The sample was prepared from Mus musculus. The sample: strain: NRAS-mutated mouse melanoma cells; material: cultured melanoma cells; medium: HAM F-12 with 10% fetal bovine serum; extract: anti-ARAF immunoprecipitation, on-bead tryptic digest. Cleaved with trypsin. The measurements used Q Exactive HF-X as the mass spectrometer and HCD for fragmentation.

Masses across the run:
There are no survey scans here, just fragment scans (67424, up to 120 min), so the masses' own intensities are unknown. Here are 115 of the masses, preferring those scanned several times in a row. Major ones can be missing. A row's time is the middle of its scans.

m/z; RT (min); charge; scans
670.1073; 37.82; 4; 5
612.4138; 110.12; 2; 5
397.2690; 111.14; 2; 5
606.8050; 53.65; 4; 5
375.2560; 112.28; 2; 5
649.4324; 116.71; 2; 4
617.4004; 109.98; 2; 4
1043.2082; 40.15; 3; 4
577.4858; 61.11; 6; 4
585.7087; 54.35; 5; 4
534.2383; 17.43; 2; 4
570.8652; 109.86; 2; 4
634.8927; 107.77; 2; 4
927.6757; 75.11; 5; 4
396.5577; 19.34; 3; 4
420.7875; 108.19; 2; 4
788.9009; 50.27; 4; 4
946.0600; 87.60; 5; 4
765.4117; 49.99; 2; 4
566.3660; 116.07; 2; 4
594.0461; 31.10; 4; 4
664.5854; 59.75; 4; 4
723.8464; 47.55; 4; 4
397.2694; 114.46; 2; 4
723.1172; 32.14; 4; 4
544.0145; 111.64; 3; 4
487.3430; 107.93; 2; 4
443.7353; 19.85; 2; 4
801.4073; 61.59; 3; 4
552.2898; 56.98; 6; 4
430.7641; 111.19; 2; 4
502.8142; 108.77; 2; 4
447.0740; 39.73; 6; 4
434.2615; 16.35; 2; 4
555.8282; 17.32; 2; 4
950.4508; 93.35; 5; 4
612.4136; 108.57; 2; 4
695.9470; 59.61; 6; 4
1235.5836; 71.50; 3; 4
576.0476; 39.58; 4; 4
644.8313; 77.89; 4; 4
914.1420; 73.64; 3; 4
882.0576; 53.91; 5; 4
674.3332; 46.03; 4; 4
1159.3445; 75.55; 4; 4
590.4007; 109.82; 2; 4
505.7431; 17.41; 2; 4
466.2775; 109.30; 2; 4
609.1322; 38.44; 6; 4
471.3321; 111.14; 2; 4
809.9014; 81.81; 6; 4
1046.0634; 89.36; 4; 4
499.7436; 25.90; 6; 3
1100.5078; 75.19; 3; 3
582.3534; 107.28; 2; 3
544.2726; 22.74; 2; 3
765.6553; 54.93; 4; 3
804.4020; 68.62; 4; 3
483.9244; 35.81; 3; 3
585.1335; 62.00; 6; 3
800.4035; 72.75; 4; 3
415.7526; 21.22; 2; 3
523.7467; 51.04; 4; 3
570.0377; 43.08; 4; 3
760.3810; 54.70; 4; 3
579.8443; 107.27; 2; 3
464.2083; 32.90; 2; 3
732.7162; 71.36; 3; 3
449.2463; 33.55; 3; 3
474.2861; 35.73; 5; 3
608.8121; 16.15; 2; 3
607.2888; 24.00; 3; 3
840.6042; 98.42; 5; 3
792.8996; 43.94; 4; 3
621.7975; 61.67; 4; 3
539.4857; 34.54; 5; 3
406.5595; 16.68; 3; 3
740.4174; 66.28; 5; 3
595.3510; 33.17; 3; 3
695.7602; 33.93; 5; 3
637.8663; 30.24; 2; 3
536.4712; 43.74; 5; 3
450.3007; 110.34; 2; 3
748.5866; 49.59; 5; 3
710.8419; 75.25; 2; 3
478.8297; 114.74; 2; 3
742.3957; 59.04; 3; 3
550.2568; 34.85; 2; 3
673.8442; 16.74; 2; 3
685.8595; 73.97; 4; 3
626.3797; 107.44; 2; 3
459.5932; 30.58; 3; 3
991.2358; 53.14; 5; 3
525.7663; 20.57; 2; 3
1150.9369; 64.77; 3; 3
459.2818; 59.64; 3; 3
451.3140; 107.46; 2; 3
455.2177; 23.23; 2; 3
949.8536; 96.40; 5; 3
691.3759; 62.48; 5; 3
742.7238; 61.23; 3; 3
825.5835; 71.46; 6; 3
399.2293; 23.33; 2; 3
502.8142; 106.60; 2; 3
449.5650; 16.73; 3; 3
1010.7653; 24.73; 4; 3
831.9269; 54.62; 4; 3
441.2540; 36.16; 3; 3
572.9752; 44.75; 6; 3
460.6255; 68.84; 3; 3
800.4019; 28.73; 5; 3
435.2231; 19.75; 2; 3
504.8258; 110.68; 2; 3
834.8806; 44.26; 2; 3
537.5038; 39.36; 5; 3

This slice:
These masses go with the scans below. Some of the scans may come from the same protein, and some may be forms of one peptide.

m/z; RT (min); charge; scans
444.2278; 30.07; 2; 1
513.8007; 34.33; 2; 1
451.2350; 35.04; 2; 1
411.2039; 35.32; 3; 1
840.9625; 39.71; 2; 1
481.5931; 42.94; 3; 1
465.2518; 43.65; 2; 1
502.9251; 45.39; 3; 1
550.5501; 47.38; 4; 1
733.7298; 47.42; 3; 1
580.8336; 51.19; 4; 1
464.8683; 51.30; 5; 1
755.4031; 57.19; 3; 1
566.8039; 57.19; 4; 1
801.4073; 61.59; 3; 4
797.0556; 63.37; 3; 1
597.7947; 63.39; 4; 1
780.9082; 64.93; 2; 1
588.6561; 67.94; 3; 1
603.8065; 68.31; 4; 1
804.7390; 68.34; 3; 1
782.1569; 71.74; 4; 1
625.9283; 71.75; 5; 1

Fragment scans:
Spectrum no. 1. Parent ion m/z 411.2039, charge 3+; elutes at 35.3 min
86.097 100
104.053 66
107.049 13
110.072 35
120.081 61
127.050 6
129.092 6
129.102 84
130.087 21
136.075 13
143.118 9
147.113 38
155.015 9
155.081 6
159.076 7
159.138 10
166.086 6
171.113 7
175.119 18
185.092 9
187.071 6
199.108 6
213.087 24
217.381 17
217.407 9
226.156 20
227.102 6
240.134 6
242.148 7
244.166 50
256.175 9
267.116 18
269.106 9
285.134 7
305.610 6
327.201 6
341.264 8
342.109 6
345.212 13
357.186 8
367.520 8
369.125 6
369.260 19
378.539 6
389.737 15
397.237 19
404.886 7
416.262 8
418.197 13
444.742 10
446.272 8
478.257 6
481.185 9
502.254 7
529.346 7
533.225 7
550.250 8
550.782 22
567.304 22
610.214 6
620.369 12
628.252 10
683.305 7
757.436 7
Candidate peptides:
- MPDMHFKTPK | 99%
Ion assignments: M immonium 104.053; H immonium 110.072; F immonium 120.081; y1-H2O 129.102; y1-NH3 130.087; y1 147.113; y2-H2O 226.156; y2 244.166; y3-H2O 327.201; y3 345.212; y7++ 444.742; int PDMH 481.185; y8++ 502.254; y9++ 550.782; int PDMHF 628.252; y6 757.436

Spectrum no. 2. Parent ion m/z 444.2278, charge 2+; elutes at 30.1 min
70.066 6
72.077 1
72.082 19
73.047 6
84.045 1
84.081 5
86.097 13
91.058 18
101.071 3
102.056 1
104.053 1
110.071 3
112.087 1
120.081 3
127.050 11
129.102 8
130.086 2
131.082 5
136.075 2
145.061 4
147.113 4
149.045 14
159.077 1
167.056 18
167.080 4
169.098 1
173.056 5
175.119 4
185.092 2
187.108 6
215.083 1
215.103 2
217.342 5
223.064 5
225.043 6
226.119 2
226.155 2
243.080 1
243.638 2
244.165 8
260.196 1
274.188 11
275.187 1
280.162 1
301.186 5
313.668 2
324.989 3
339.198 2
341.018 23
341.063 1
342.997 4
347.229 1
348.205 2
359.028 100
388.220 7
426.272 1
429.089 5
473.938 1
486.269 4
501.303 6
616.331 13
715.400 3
Candidate peptides:
- GDVDISGPK | 99%
Ion assignments: P immonium 70.066; V immonium 72.082; K-NH3 immonium 84.081; L/I immonium 86.097; y1-H2O 129.102; y1-NH3 130.086; a2 145.061; y1 147.113; b2 173.056; y2-H2O 226.155; y2 244.165; y3 301.186; y4 388.220; y5 501.303; y6 616.331; y7 715.400

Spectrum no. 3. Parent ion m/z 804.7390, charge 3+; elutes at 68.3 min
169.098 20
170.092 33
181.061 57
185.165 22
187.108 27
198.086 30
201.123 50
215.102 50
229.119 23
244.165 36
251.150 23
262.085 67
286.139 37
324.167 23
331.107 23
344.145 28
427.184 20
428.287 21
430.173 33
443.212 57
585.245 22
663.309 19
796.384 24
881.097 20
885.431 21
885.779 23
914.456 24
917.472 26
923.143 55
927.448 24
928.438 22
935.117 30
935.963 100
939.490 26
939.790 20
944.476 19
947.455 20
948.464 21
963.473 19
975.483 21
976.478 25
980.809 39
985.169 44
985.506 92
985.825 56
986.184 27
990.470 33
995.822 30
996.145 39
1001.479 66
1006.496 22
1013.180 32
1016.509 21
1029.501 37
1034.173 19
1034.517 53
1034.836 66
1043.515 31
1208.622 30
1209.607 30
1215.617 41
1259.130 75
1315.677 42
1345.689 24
Candidate peptides:
- VDIDVPDVDVHGPDWHLKMPK | 90%
Ion assignments: a2 187.108; b2 215.102; y2 244.165; int DID 344.145; int DVPD 427.184; b4 443.212; int PDVDVH 663.309; y16-NH3++ 927.448; y16++ 935.963; y17++ 985.506; y10 1208.622; y11 1345.689

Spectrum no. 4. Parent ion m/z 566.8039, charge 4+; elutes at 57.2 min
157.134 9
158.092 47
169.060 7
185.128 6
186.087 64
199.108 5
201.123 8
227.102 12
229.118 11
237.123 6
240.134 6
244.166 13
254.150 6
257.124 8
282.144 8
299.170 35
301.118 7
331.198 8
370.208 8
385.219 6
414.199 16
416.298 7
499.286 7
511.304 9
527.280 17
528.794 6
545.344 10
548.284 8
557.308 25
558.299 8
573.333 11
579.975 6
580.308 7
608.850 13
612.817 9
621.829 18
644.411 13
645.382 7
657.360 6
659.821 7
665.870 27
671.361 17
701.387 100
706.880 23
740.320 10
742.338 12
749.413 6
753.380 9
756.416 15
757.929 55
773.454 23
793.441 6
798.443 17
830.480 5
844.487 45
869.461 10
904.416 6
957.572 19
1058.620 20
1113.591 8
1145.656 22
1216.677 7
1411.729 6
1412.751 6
Candidate peptides:
- LDANIPEVAVEGPEGKWKSPK | 99%
Ion assignments: a2 201.123; b2 229.118; y2 244.166; b3-H2O 282.144; y3 331.198; b4 414.199; a5 499.286; b5 527.280; y9++ 528.794; y10++ 557.308; y16+++ 579.975; y16+++ isotope 580.308; y11-H2O++ 612.817; y11++ 621.829; y5 645.382; y12++ 671.361; y13++ 706.880; b7 753.380; y14++ 756.416; y6 773.454; y7 830.480; y16++ 869.461; y10 1113.591; y13 1412.751
Further peaks fit a co-eluting peptide: NAIANASTLAEVERLK (3+, m/z 567.32): b2 186.087; b3 299.170; b4 370.208; y3 416.298; y4 545.344; y5 644.411; y7 844.487; y8 957.572; y9 1058.620; y10 1145.656

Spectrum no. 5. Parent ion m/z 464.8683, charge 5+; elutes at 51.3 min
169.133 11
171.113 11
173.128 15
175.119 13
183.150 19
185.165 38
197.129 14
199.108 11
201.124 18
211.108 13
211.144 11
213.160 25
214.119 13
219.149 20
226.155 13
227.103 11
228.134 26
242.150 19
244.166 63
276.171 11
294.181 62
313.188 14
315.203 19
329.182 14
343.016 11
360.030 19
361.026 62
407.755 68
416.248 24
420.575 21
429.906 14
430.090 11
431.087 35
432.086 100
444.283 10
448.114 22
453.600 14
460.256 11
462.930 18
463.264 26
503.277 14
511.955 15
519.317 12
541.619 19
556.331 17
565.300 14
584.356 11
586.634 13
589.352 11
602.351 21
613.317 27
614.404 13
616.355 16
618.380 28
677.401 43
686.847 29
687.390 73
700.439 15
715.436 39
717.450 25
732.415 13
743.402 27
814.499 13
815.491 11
Candidate peptides:
- VQTPEVDVKLKKPDVDITAPK | 90%
Ion assignments: b2-NH3 211.108; y2-H2O 226.155; b2 228.134; y2 244.166; y3 315.203; b3 329.182; y4 416.248; y15+++ 556.331; y16+++ 589.352

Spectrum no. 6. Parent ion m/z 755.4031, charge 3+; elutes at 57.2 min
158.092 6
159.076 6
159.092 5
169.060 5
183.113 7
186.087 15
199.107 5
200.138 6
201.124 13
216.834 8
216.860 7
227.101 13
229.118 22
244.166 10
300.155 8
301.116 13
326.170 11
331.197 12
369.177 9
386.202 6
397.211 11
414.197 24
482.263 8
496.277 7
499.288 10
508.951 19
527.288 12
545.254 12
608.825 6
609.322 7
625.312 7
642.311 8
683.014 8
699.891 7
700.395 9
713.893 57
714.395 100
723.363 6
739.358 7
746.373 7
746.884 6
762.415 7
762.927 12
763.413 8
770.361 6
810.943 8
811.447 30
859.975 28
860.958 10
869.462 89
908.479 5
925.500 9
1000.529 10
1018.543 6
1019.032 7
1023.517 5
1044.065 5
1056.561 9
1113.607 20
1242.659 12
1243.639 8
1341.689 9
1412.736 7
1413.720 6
Same neutral mass as scan 4, in a different charge state and at about the same time. Recurring here: that scan's b2, b4, b5, y2, y3, y10 and y16++.
Candidate peptides:
- LDANIPEVAVEGPEGKWKSPK | 99%
Ion assignments: W immonium 159.092; a2 201.124; b2 229.118; y2 244.166; b3 300.155; int DAN 301.116; int PEV 326.170; y3 331.197; a4 386.202; int PEVA 397.211; b4 414.197; int PEVAV 496.277; a5 499.288; b5 527.288; y16-NH3++ 860.958; y16++ 869.462; y19++ 1018.543; y10 1113.607; y11 1242.659

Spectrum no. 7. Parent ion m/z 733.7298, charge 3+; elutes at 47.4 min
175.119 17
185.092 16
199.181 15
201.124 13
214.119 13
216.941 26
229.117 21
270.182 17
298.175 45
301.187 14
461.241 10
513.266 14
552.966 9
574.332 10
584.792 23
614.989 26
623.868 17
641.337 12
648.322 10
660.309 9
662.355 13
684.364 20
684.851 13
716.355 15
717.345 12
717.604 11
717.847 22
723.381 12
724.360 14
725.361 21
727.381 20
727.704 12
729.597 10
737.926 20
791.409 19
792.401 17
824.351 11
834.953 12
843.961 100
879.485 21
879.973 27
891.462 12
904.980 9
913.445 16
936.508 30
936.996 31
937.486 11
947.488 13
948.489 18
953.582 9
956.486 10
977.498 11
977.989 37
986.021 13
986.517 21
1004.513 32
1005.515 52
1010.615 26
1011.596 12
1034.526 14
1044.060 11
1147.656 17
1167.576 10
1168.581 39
Candidate peptides:
- LDVNAPDIDVHGPEGKLKGPK | 99%
Ion assignments: a2 201.124; b2 229.117; y3 301.187; b5 513.266; y11++ 574.332; y12++ 623.868; b7 725.361; y14++ 737.926; y16-H2O++ 834.953; y16++ 843.961; y17++ 879.485; y18++ 936.508; y9 953.582; y19++ 986.021; y19++ isotope 986.517; y10 1010.615; b10-H2O 1034.526; y11 1147.656

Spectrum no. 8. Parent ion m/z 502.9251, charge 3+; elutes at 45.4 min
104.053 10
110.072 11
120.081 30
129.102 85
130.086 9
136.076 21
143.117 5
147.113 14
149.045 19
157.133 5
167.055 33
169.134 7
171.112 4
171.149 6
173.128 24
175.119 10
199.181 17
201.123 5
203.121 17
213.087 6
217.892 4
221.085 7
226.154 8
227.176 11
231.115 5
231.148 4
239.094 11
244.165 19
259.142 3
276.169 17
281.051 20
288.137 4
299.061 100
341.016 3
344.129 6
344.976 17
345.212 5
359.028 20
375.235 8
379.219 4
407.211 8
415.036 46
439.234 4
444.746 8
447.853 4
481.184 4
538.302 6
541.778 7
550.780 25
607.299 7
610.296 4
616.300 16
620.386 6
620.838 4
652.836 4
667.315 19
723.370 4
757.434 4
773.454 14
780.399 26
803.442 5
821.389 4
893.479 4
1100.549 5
Relative to scan 1, the neutral mass is about 275.16 Da heavier. The peaks in common include that scan's y1, y2, y3, y6, y7++ and y9++.
Candidate peptides:
- FKMPDMHFKTPK | 99%
Ion assignments: M immonium 104.053; H immonium 110.072; F immonium 120.081; y1-H2O 129.102; y1-NH3 130.086; y1 147.113; y2-H2O 226.154; y2 244.165; b2-NH3 259.142; b2 276.169; int MPD 344.129; y3 345.212; y6++ 379.219; b3 407.211; y7++ 444.746; int PDMH 481.184; y9-H2O++ 541.778; y9++ 550.780; y10-H2O++ 607.299; y10++ 616.300; y6 757.434; y9 1100.549

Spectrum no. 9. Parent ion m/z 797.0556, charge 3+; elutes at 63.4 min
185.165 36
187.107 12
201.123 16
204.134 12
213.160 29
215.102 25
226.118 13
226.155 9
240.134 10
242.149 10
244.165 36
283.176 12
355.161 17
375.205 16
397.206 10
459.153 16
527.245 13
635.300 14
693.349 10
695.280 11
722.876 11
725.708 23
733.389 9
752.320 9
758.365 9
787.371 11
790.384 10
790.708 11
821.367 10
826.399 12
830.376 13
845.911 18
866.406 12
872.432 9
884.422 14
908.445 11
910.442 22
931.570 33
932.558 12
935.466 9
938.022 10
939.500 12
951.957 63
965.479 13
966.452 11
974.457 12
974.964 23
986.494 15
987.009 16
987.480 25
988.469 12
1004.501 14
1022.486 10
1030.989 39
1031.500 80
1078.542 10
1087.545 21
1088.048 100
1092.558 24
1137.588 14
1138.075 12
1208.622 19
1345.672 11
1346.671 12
Candidate peptides:
- VDISAPDMDVHGPDWHLKMPK picked at isotope +1 | 99%
Ion assignments: a2 187.107; b2 215.102; y2-H2O 226.155; y2 244.165; y3 375.205; b4-H2O 397.206; int PDMD 459.153; int PDMDVH 695.280; y12++ 722.876; parent-H2O+++ 790.708; y14++ 845.911; y16++ 951.957; y17++ 987.480; y18-NH3++ 1022.486; y18++ 1030.989; y19-H2O++ 1078.542; y19++ 1087.545; y19++ isotope 1088.048; y10 1208.622; y11 1345.672; y11 isotope 1346.671

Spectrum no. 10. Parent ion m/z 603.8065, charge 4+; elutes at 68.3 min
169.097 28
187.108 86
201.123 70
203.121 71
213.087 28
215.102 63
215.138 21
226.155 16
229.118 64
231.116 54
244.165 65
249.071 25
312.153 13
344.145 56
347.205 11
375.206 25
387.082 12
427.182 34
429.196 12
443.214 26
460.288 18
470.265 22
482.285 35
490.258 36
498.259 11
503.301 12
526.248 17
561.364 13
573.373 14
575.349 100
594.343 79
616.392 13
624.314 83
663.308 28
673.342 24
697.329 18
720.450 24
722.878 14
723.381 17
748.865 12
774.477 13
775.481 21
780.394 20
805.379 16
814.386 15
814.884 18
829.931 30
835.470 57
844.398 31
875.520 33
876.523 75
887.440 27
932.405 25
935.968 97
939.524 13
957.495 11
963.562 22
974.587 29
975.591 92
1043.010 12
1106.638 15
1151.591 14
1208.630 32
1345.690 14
Same neutral mass as scan 3, in a different charge state and at about the same time. Shared peaks include that scan's b2, b4, y2, y10, y11 and y16++.
Candidate peptides:
- VDIDVPDVDVHGPDWHLKMPK | 99%
Ion assignments: a2 187.108; b2 215.102; y2-H2O 226.155; y2 244.165; int DVP 312.153; int DID 344.145; y3 375.206; int DVPD 427.182; int DVDV 429.196; b4 443.214; y7++ 470.265; y4 503.301; int PDVDV 526.248; y16+++ 624.314; int PDVDVH 663.308; y11++ 673.342; y12++ 722.878; y12++ isotope 723.381; y13++ 780.394; y14++ 829.931; y15++ 887.440; y16++ 935.968; y7 939.524; y18++ 1043.010; y10 1208.630; y11 1345.690

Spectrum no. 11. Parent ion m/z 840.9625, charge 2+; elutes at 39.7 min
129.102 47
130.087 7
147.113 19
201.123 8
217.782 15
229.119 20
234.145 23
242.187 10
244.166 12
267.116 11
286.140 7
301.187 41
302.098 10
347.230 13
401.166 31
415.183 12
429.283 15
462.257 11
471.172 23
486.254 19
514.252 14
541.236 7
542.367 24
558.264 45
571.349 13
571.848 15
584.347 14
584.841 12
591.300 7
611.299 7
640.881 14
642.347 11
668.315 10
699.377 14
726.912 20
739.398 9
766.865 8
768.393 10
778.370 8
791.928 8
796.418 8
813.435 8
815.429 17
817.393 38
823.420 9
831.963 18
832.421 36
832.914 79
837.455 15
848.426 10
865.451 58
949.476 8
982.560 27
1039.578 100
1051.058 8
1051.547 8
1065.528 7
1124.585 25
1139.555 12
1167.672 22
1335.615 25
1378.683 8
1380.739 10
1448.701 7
Candidate peptides:
- VEGDIKGPEVDIKGPK | 40%
- VEGDLKGPEVDIKGPK | 40%
- VEGDLKGPDIDIKGPK | 20%
Ion assignments (best match): y1-H2O 129.102; y1-NH3 130.087; y1 147.113; a2 201.123; b2 229.119; y2 244.166; b3 286.140; y3 301.187; int EGD 302.098; b4 401.166; int EGDI 415.183; y4 429.283; a5 486.254; b5 514.252; y5 542.367; y11++ 584.347; y12++ 640.881; b6 642.347; b7 699.377; y14++ 726.912; b8 796.418; parent-H2O++ 831.963; y9 982.560; y10 1039.578; b11 1139.555; y11 1167.672; b13 1380.739

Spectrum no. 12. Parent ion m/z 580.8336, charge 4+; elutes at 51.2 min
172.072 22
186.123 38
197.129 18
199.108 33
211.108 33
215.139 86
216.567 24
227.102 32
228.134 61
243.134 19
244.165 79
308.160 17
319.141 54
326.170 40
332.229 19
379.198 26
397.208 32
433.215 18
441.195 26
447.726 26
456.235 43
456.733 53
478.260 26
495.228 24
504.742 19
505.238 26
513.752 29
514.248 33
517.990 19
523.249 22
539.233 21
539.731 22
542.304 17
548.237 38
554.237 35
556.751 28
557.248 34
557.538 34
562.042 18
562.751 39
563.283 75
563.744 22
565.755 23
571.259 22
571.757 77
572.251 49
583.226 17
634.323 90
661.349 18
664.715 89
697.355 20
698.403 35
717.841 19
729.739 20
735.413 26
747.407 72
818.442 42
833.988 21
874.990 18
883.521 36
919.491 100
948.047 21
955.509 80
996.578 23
Candidate peptides:
- VQTPEVDVKLKKPDVDITAPK | 90%
Ion assignments: b2-NH3 211.108; b2 228.134; y2 244.165; int PEV-H2O 308.160; int PEV 326.170; int PEVD 441.195; y9++ 478.260; y14+++ 517.990; y10++ 542.304; y18+++ 664.715; y19+++ 698.403; y15++ 833.988; y16++ 883.521; y17++ 948.047; y9 955.509; y18++ 996.578
Further peaks fit a co-eluting peptide: EITALAPSTMK (2+, m/z 581.31): b2 243.134; y3 379.198; y5 563.283; y6 634.323; y7 747.407; y8 818.442; y9 919.491

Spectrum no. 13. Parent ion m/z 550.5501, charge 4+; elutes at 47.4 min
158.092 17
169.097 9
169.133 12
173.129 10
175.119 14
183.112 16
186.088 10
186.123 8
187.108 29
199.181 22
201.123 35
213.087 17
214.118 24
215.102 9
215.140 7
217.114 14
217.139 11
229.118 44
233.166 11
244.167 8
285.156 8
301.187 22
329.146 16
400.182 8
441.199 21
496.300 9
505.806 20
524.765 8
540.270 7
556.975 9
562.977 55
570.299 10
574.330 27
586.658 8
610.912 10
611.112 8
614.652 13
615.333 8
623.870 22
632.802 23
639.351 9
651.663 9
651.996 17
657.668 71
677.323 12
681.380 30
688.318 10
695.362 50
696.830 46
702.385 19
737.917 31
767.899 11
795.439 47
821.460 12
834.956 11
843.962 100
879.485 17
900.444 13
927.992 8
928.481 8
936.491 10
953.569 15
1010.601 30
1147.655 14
The same neutral mass as scan 7, in a different charge state and at about the same time. Recurring here: that scan's y10, y11, y11++, y12++, y14++, y16++, y17++ and y18++.
Candidate peptides:
- LDVNAPDIDVHGPEGKLKGPK | 99%
Ion assignments: int NA-CO 158.092; int AP 169.097; int NA 186.088; int GK 186.123; int DV-CO 187.108; a2 201.123; int PD 213.087; int VN 214.118; int DV 215.102; b2 229.118; y2 244.167; int VNA 285.156; y3 301.187; int DVN 329.146; int DVNA 400.182; int PDID 441.199; y10++ 505.806; int PDIDV 540.270; y16+++ 562.977; y11++ 574.330; y17+++ 586.658; y12++ 623.870; int PDIDVH 677.323; y13++ 681.380; y14++ 737.917; y15++ 795.439; y16-H2O++ 834.956; y16++ 843.962; y17++ 879.485; y18-NH3++ 927.992; y18++ 936.491; y9 953.569; y10 1010.601; y11 1147.655

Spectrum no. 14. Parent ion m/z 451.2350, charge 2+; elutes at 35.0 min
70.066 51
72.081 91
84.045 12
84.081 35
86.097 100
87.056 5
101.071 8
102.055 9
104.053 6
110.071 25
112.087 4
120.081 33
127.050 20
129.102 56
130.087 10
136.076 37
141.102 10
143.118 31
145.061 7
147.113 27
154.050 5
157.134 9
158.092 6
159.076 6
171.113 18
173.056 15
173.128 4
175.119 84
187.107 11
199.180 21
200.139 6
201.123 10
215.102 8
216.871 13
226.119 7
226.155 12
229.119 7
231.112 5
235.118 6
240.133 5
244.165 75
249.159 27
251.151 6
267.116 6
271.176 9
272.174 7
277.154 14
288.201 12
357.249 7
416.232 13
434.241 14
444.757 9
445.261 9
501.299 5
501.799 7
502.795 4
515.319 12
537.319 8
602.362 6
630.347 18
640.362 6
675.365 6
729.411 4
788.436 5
Candidate peptides:
- GDVDASLPK | 99%
Ion assignments: P immonium 70.066; V immonium 72.081; K-NH3 immonium 84.081; L/I immonium 86.097; y1-H2O 129.102; y1-NH3 130.087; a2 145.061; y1 147.113; b2 173.056; y2-H2O 226.155; y2 244.165; y5-H2O++ 249.159; y3 357.249; y5 515.319; y6 630.347; y7 729.411

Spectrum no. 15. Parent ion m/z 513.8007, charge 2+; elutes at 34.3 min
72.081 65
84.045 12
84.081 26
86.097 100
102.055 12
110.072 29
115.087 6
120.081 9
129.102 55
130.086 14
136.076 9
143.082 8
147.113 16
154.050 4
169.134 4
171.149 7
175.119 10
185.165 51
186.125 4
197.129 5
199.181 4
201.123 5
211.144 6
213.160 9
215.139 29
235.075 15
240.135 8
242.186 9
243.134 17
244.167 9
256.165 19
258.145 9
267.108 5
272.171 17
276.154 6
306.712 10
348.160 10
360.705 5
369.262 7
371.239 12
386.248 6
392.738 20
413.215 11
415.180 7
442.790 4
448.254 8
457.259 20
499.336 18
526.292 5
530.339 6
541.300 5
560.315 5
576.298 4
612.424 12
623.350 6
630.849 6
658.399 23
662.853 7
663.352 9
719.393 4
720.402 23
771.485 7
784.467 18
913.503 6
Candidate peptides:
- LEGDIKVPR | 99%
Ion assignments: V immonium 72.081; E-H2O immonium 84.045; K-NH3 immonium 84.081; L/I immonium 86.097; E immonium 102.055; int VP-CO 169.134; y1 175.119; int VP 197.129; a2 215.139; int IK 242.186; b2 243.134; y2 272.171; y5++ 306.712; y3 371.239; y7++ 392.738; b4 415.180; y8-H2O++ 448.254; y8++ 457.259; y4 499.336; y5 612.424; y7 784.467; y8 913.503

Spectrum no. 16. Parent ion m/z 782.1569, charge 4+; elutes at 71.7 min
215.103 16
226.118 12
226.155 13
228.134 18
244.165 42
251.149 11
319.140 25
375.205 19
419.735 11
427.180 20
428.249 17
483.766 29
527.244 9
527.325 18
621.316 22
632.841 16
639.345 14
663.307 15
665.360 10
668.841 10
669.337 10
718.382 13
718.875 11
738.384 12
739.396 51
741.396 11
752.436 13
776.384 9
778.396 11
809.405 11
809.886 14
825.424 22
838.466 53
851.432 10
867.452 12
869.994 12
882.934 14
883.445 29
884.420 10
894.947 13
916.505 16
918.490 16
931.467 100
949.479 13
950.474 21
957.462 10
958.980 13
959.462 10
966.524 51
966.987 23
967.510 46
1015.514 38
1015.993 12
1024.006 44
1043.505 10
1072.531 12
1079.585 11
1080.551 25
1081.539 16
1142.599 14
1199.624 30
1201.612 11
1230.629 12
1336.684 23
Candidate peptides:
- VDIKAPDVQLNAPDVDVHGPEWNLKMPK | 99%
Ion assignments: b2 215.103; y2-H2O 226.155; int VQ 228.134; y2 244.165; y3 375.205; b8++ 419.735; int PDVD 427.180; int DIKA 428.249; b9++ 483.766; b5 527.325; y16+++ 621.316; b12++ 632.841; int PDVDVH 663.307; y11++ 668.841; y11++ isotope 669.337; y12++ 718.382; b7 739.396; y14++ 825.424; b8 838.466; y15++ 882.934; y7 916.505; y16++ 931.467; b9 966.524; y17++ 966.987; y18++ 1024.006; y19++ 1080.551; y9 1142.599; y10 1199.624; y11 1336.684

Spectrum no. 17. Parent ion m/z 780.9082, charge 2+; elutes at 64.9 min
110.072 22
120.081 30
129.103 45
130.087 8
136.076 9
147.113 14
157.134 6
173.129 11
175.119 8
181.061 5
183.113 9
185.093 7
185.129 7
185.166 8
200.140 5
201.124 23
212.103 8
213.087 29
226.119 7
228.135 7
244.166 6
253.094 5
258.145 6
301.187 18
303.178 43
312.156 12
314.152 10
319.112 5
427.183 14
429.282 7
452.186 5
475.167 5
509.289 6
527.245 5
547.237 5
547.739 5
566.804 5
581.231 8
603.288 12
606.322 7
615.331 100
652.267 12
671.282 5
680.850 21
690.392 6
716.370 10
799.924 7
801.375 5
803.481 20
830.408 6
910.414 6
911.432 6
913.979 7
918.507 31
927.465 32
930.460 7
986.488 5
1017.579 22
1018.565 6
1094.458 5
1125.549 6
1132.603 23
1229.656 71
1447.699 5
Candidate peptides:
- ISMPDVDLNFKGPK | 90%
Ion assignments: F immonium 120.081; y1-H2O 129.103; y1-NH3 130.087; y1 147.113; a2 173.129; b2-H2O 183.113; int PD-CO 185.093; int LN-CO 200.140; b2 201.124; int PD 213.087; int LN 228.135; y2 244.166; y3 301.187; int PDV 312.156; b3-H2O 314.152; int PDVD 427.183; y4 429.282; y9++ 509.289; y10++ 566.804; y11-H2O++ 606.322; y11++ 615.331; y12++ 680.850; y6 690.392; y7 803.481; y8 918.507; y9 1017.579; y10 1132.603; y11 1229.656

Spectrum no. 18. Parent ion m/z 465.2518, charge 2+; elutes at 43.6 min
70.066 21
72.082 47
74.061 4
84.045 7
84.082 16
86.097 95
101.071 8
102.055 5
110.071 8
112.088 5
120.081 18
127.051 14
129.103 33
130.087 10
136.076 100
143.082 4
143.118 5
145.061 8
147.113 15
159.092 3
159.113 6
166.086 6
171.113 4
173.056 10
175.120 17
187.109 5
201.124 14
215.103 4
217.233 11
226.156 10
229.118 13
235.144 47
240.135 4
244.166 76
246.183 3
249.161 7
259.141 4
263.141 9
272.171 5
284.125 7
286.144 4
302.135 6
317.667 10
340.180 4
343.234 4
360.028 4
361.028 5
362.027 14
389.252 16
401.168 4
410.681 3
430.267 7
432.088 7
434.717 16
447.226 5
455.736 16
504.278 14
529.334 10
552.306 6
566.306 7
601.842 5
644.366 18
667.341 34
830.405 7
Candidate peptides:
- GDIDVSVPK | 99%
Ion assignments: P immonium 70.066; V immonium 72.082; K-NH3 immonium 84.082; L/I immonium 86.097; y1-H2O 129.103; y1-NH3 130.087; a2 145.061; y1 147.113; b2 173.056; y2-H2O 226.156; y2 244.166; int DVS-H2O 284.125; b3 286.144; int DVS 302.135; y3 343.234; b4 401.168; y4 430.267; y5 529.334; y6 644.366

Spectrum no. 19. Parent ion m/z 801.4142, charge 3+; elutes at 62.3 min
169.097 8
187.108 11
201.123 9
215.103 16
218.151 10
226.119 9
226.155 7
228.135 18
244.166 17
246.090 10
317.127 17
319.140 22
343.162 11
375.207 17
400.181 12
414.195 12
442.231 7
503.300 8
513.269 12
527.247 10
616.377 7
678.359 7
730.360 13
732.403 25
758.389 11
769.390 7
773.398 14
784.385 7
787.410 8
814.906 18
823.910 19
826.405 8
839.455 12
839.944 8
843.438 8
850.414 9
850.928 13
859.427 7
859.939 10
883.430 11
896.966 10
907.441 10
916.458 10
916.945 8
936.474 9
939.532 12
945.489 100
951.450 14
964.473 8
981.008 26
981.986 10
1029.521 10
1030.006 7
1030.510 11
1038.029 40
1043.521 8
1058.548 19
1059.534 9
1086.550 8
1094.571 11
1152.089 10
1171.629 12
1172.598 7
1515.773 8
Candidate peptides:
- VDINAPDVDVRGPDWHLKMPK | 99%
Ion assignments: int AP 169.097; a2 187.108; b2 215.103; y2-H2O 226.155; int IN 228.135; y2 244.166; int DIN 343.162; y3 375.207; b4 442.231; y4 503.300; b5 513.269; y12++ 732.403; y14++ 839.455; y15++ 896.966; y16-H2O++ 936.474; y7 939.532; y16++ 945.489; y17++ 981.008; y18-NH3++ 1029.521; y18++ 1038.029; y19++ 1094.571; y20++ 1152.089

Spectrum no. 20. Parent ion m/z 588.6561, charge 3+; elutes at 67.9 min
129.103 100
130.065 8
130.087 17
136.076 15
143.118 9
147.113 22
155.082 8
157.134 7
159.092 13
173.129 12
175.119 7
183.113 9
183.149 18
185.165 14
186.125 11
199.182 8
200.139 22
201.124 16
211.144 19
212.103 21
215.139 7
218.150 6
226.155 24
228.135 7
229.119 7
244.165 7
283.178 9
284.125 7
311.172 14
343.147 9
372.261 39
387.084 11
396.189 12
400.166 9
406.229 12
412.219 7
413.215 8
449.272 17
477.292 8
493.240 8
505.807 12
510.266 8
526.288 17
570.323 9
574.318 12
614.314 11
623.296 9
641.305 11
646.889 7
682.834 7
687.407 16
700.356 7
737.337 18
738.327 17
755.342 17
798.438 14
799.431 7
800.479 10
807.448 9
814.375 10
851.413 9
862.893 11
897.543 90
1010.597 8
Candidate peptides:
- GPEIDIEGPEGKLKGPK | 90%
Ion assignments: y1-H2O 129.103; y1-NH3 130.087; y1 147.113; b2 155.082; y2-H2O 226.155; y2 244.165; y3-H2O 283.178; b3 284.125; y9++ 477.292; y10++ 505.807; y11++ 570.323; y10 1010.597

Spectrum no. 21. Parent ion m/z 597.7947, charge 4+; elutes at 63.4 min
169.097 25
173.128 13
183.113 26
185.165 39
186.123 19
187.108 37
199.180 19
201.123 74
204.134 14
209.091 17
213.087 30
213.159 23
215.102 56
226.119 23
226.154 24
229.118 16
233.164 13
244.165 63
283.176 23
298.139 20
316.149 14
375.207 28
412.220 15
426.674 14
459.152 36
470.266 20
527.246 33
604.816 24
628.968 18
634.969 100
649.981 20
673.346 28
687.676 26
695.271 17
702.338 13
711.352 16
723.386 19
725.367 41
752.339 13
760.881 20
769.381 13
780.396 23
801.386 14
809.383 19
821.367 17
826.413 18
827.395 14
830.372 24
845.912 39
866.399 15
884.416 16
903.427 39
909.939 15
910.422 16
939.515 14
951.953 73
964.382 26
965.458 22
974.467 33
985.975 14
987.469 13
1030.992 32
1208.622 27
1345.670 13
Candidate peptides:
- VDISAPDMDVHGPDWHLKMPK | 99%
Ion assignments: int AP 169.097; int IS-CO 173.128; int IS-H2O 183.113; a2 187.108; int IS 201.123; int PD 213.087; b2 215.102; y2-H2O 226.154; int DI 229.118; y2 244.165; int DIS-H2O 298.139; int DIS 316.149; y3 375.207; int PDMD 459.152; y7++ 470.266; y10++ 604.816; y16+++ 634.969; y11++ 673.346; y13++ 780.396; y14++ 845.912; y15++ 903.427; y7 939.515; y16++ 951.953; y17++ 987.469; y18++ 1030.992; y10 1208.622; y11 1345.670

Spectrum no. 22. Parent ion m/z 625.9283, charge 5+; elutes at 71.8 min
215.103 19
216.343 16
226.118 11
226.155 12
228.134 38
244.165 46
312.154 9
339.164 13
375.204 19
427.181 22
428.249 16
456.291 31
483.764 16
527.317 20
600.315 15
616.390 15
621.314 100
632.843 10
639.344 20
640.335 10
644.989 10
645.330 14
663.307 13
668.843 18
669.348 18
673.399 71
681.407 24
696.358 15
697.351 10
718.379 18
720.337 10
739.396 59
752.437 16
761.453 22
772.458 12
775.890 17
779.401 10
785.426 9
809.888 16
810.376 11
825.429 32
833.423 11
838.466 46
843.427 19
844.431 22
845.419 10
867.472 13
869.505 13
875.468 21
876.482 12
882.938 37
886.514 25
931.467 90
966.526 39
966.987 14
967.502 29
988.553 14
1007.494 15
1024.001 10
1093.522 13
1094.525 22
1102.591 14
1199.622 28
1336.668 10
The same neutral mass as scan 16, in a different charge state and at about the same time. The peaks in common include that scan's y11++, y12++, y14++, y15++, y16++, y16+++, y17++ and y18++.
Candidate peptides:
- VDIKAPDVQLNAPDVDVHGPEWNLKMPK | 99%
Ion assignments: b2 215.103; y2-H2O 226.155; int VQ 228.134; y2 244.165; int PDV 312.154; y3 375.204; int PDVD 427.181; int DIKA 428.249; b9++ 483.764; b5 527.317; y10++ 600.315; y5 616.390; y16+++ 621.314; b12++ 632.843; y17+++ 644.989; int PDVDVH 663.307; y11++ 668.843; y11++ isotope 669.348; y12++ 718.379; b7 739.396; y13++ 775.890; y14++ 825.429; b8 838.466; y15++ 882.938; y16++ 931.467; b9 966.526; y17++ 966.987; y18++ 1024.001; y10 1199.622; y11 1336.668
Further peaks fit a co-eluting peptide: GLVPHNGSLINVGSLLQR (3+, m/z 625.36): y6 673.399; b9 875.468; y8 886.514; b10 988.553; b11 1102.591

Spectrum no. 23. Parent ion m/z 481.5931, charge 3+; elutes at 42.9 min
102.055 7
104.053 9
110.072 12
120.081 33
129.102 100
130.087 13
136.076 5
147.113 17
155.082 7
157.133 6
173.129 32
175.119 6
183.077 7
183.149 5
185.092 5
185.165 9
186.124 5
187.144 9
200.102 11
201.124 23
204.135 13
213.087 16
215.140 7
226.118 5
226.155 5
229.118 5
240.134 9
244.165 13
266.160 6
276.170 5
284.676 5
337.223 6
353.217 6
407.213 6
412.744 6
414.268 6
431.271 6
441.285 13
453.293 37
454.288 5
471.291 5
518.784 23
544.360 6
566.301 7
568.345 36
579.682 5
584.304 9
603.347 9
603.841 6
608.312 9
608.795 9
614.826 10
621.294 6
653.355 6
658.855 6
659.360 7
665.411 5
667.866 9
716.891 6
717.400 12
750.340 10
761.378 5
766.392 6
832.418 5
Candidate peptides:
- FKMPDMHIKAPK | 99%
Ion assignments: M immonium 104.053; H immonium 110.072; F immonium 120.081; y1-H2O 129.102; y1-NH3 130.087; y1 147.113; y2-H2O 226.155; y2 244.165; b2 276.170; b3 407.213; y7++ 412.744; y9++ 518.784; y10++ 584.304
Further peaks fit a co-eluting peptide: AQKLPDLSLVENKEHKPGPIGK (5+, m/z 480.47): b2 200.102; y2 204.135; y4 414.268; b4 441.285; y5 471.291; y6 568.345

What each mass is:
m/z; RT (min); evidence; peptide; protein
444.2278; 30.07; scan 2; GDVDISGPK; Ahnak
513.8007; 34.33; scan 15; LEGDIKVPR; Ahnak
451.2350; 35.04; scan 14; GDVDASLPK; Ahnak
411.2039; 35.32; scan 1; MPDMHFKTPK; Ahnak
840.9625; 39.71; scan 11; VEGDIKGPEVDIKGPK (only a guess); Ahnak, if the peptide is right
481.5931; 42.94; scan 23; FKMPDMHIKAPK; Ahnak
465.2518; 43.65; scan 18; GDIDVSVPK; Ahnak
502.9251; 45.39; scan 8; FKMPDMHFKTPK; Ahnak
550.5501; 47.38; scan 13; LDVNAPDIDVHGPEGKLKGPK; Ahnak
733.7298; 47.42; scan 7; LDVNAPDIDVHGPEGKLKGPK; Ahnak
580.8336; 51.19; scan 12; VQTPEVDVKLKKPDVDITAPK; Ahnak
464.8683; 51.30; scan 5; VQTPEVDVKLKKPDVDITAPK; Ahnak
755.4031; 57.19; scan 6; LDANIPEVAVEGPEGKWKSPK; Ahnak
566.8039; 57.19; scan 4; LDANIPEVAVEGPEGKWKSPK; Ahnak
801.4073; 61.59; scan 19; VDINAPDVDVRGPDWHLKMPK; Ahnak
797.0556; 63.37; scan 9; VDISAPDMDVHGPDWHLKMPK picked at isotope +1; Ahnak
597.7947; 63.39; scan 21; VDISAPDMDVHGPDWHLKMPK; Ahnak
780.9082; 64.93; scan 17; ISMPDVDLNFKGPK; Ahnak
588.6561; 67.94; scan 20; GPEIDIEGPEGKLKGPK; Ahnak
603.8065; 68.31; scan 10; VDIDVPDVDVHGPDWHLKMPK; Ahnak
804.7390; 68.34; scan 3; VDIDVPDVDVHGPDWHLKMPK; Ahnak
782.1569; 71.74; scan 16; VDIKAPDVQLNAPDVDVHGPEWNLKMPK; Ahnak
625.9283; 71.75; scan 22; VDIKAPDVQLNAPDVDVHGPEWNLKMPK; Ahnak

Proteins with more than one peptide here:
- Scans 1, 2, 3, 4, 5, 6, 7, 8, 9, 10, 12, 13, 14, 15, 16, 17, 18, 19, 20, 21, 22 and 23: 16 peptides of AHNAK nucleoprotein (Ahnak, E9Q616). These scans cover residues 1753-1764, 1806-1826, 1893-1906, 2312-2320, 2337-2357, 2606-2626, 2988-3008, 3037-3054, 3092-3112, 3177-3204, 4076-4096, 4179-4187, 4225-4236 and 4268-4284 of its 5656 residues. Scan 11 may belong here too.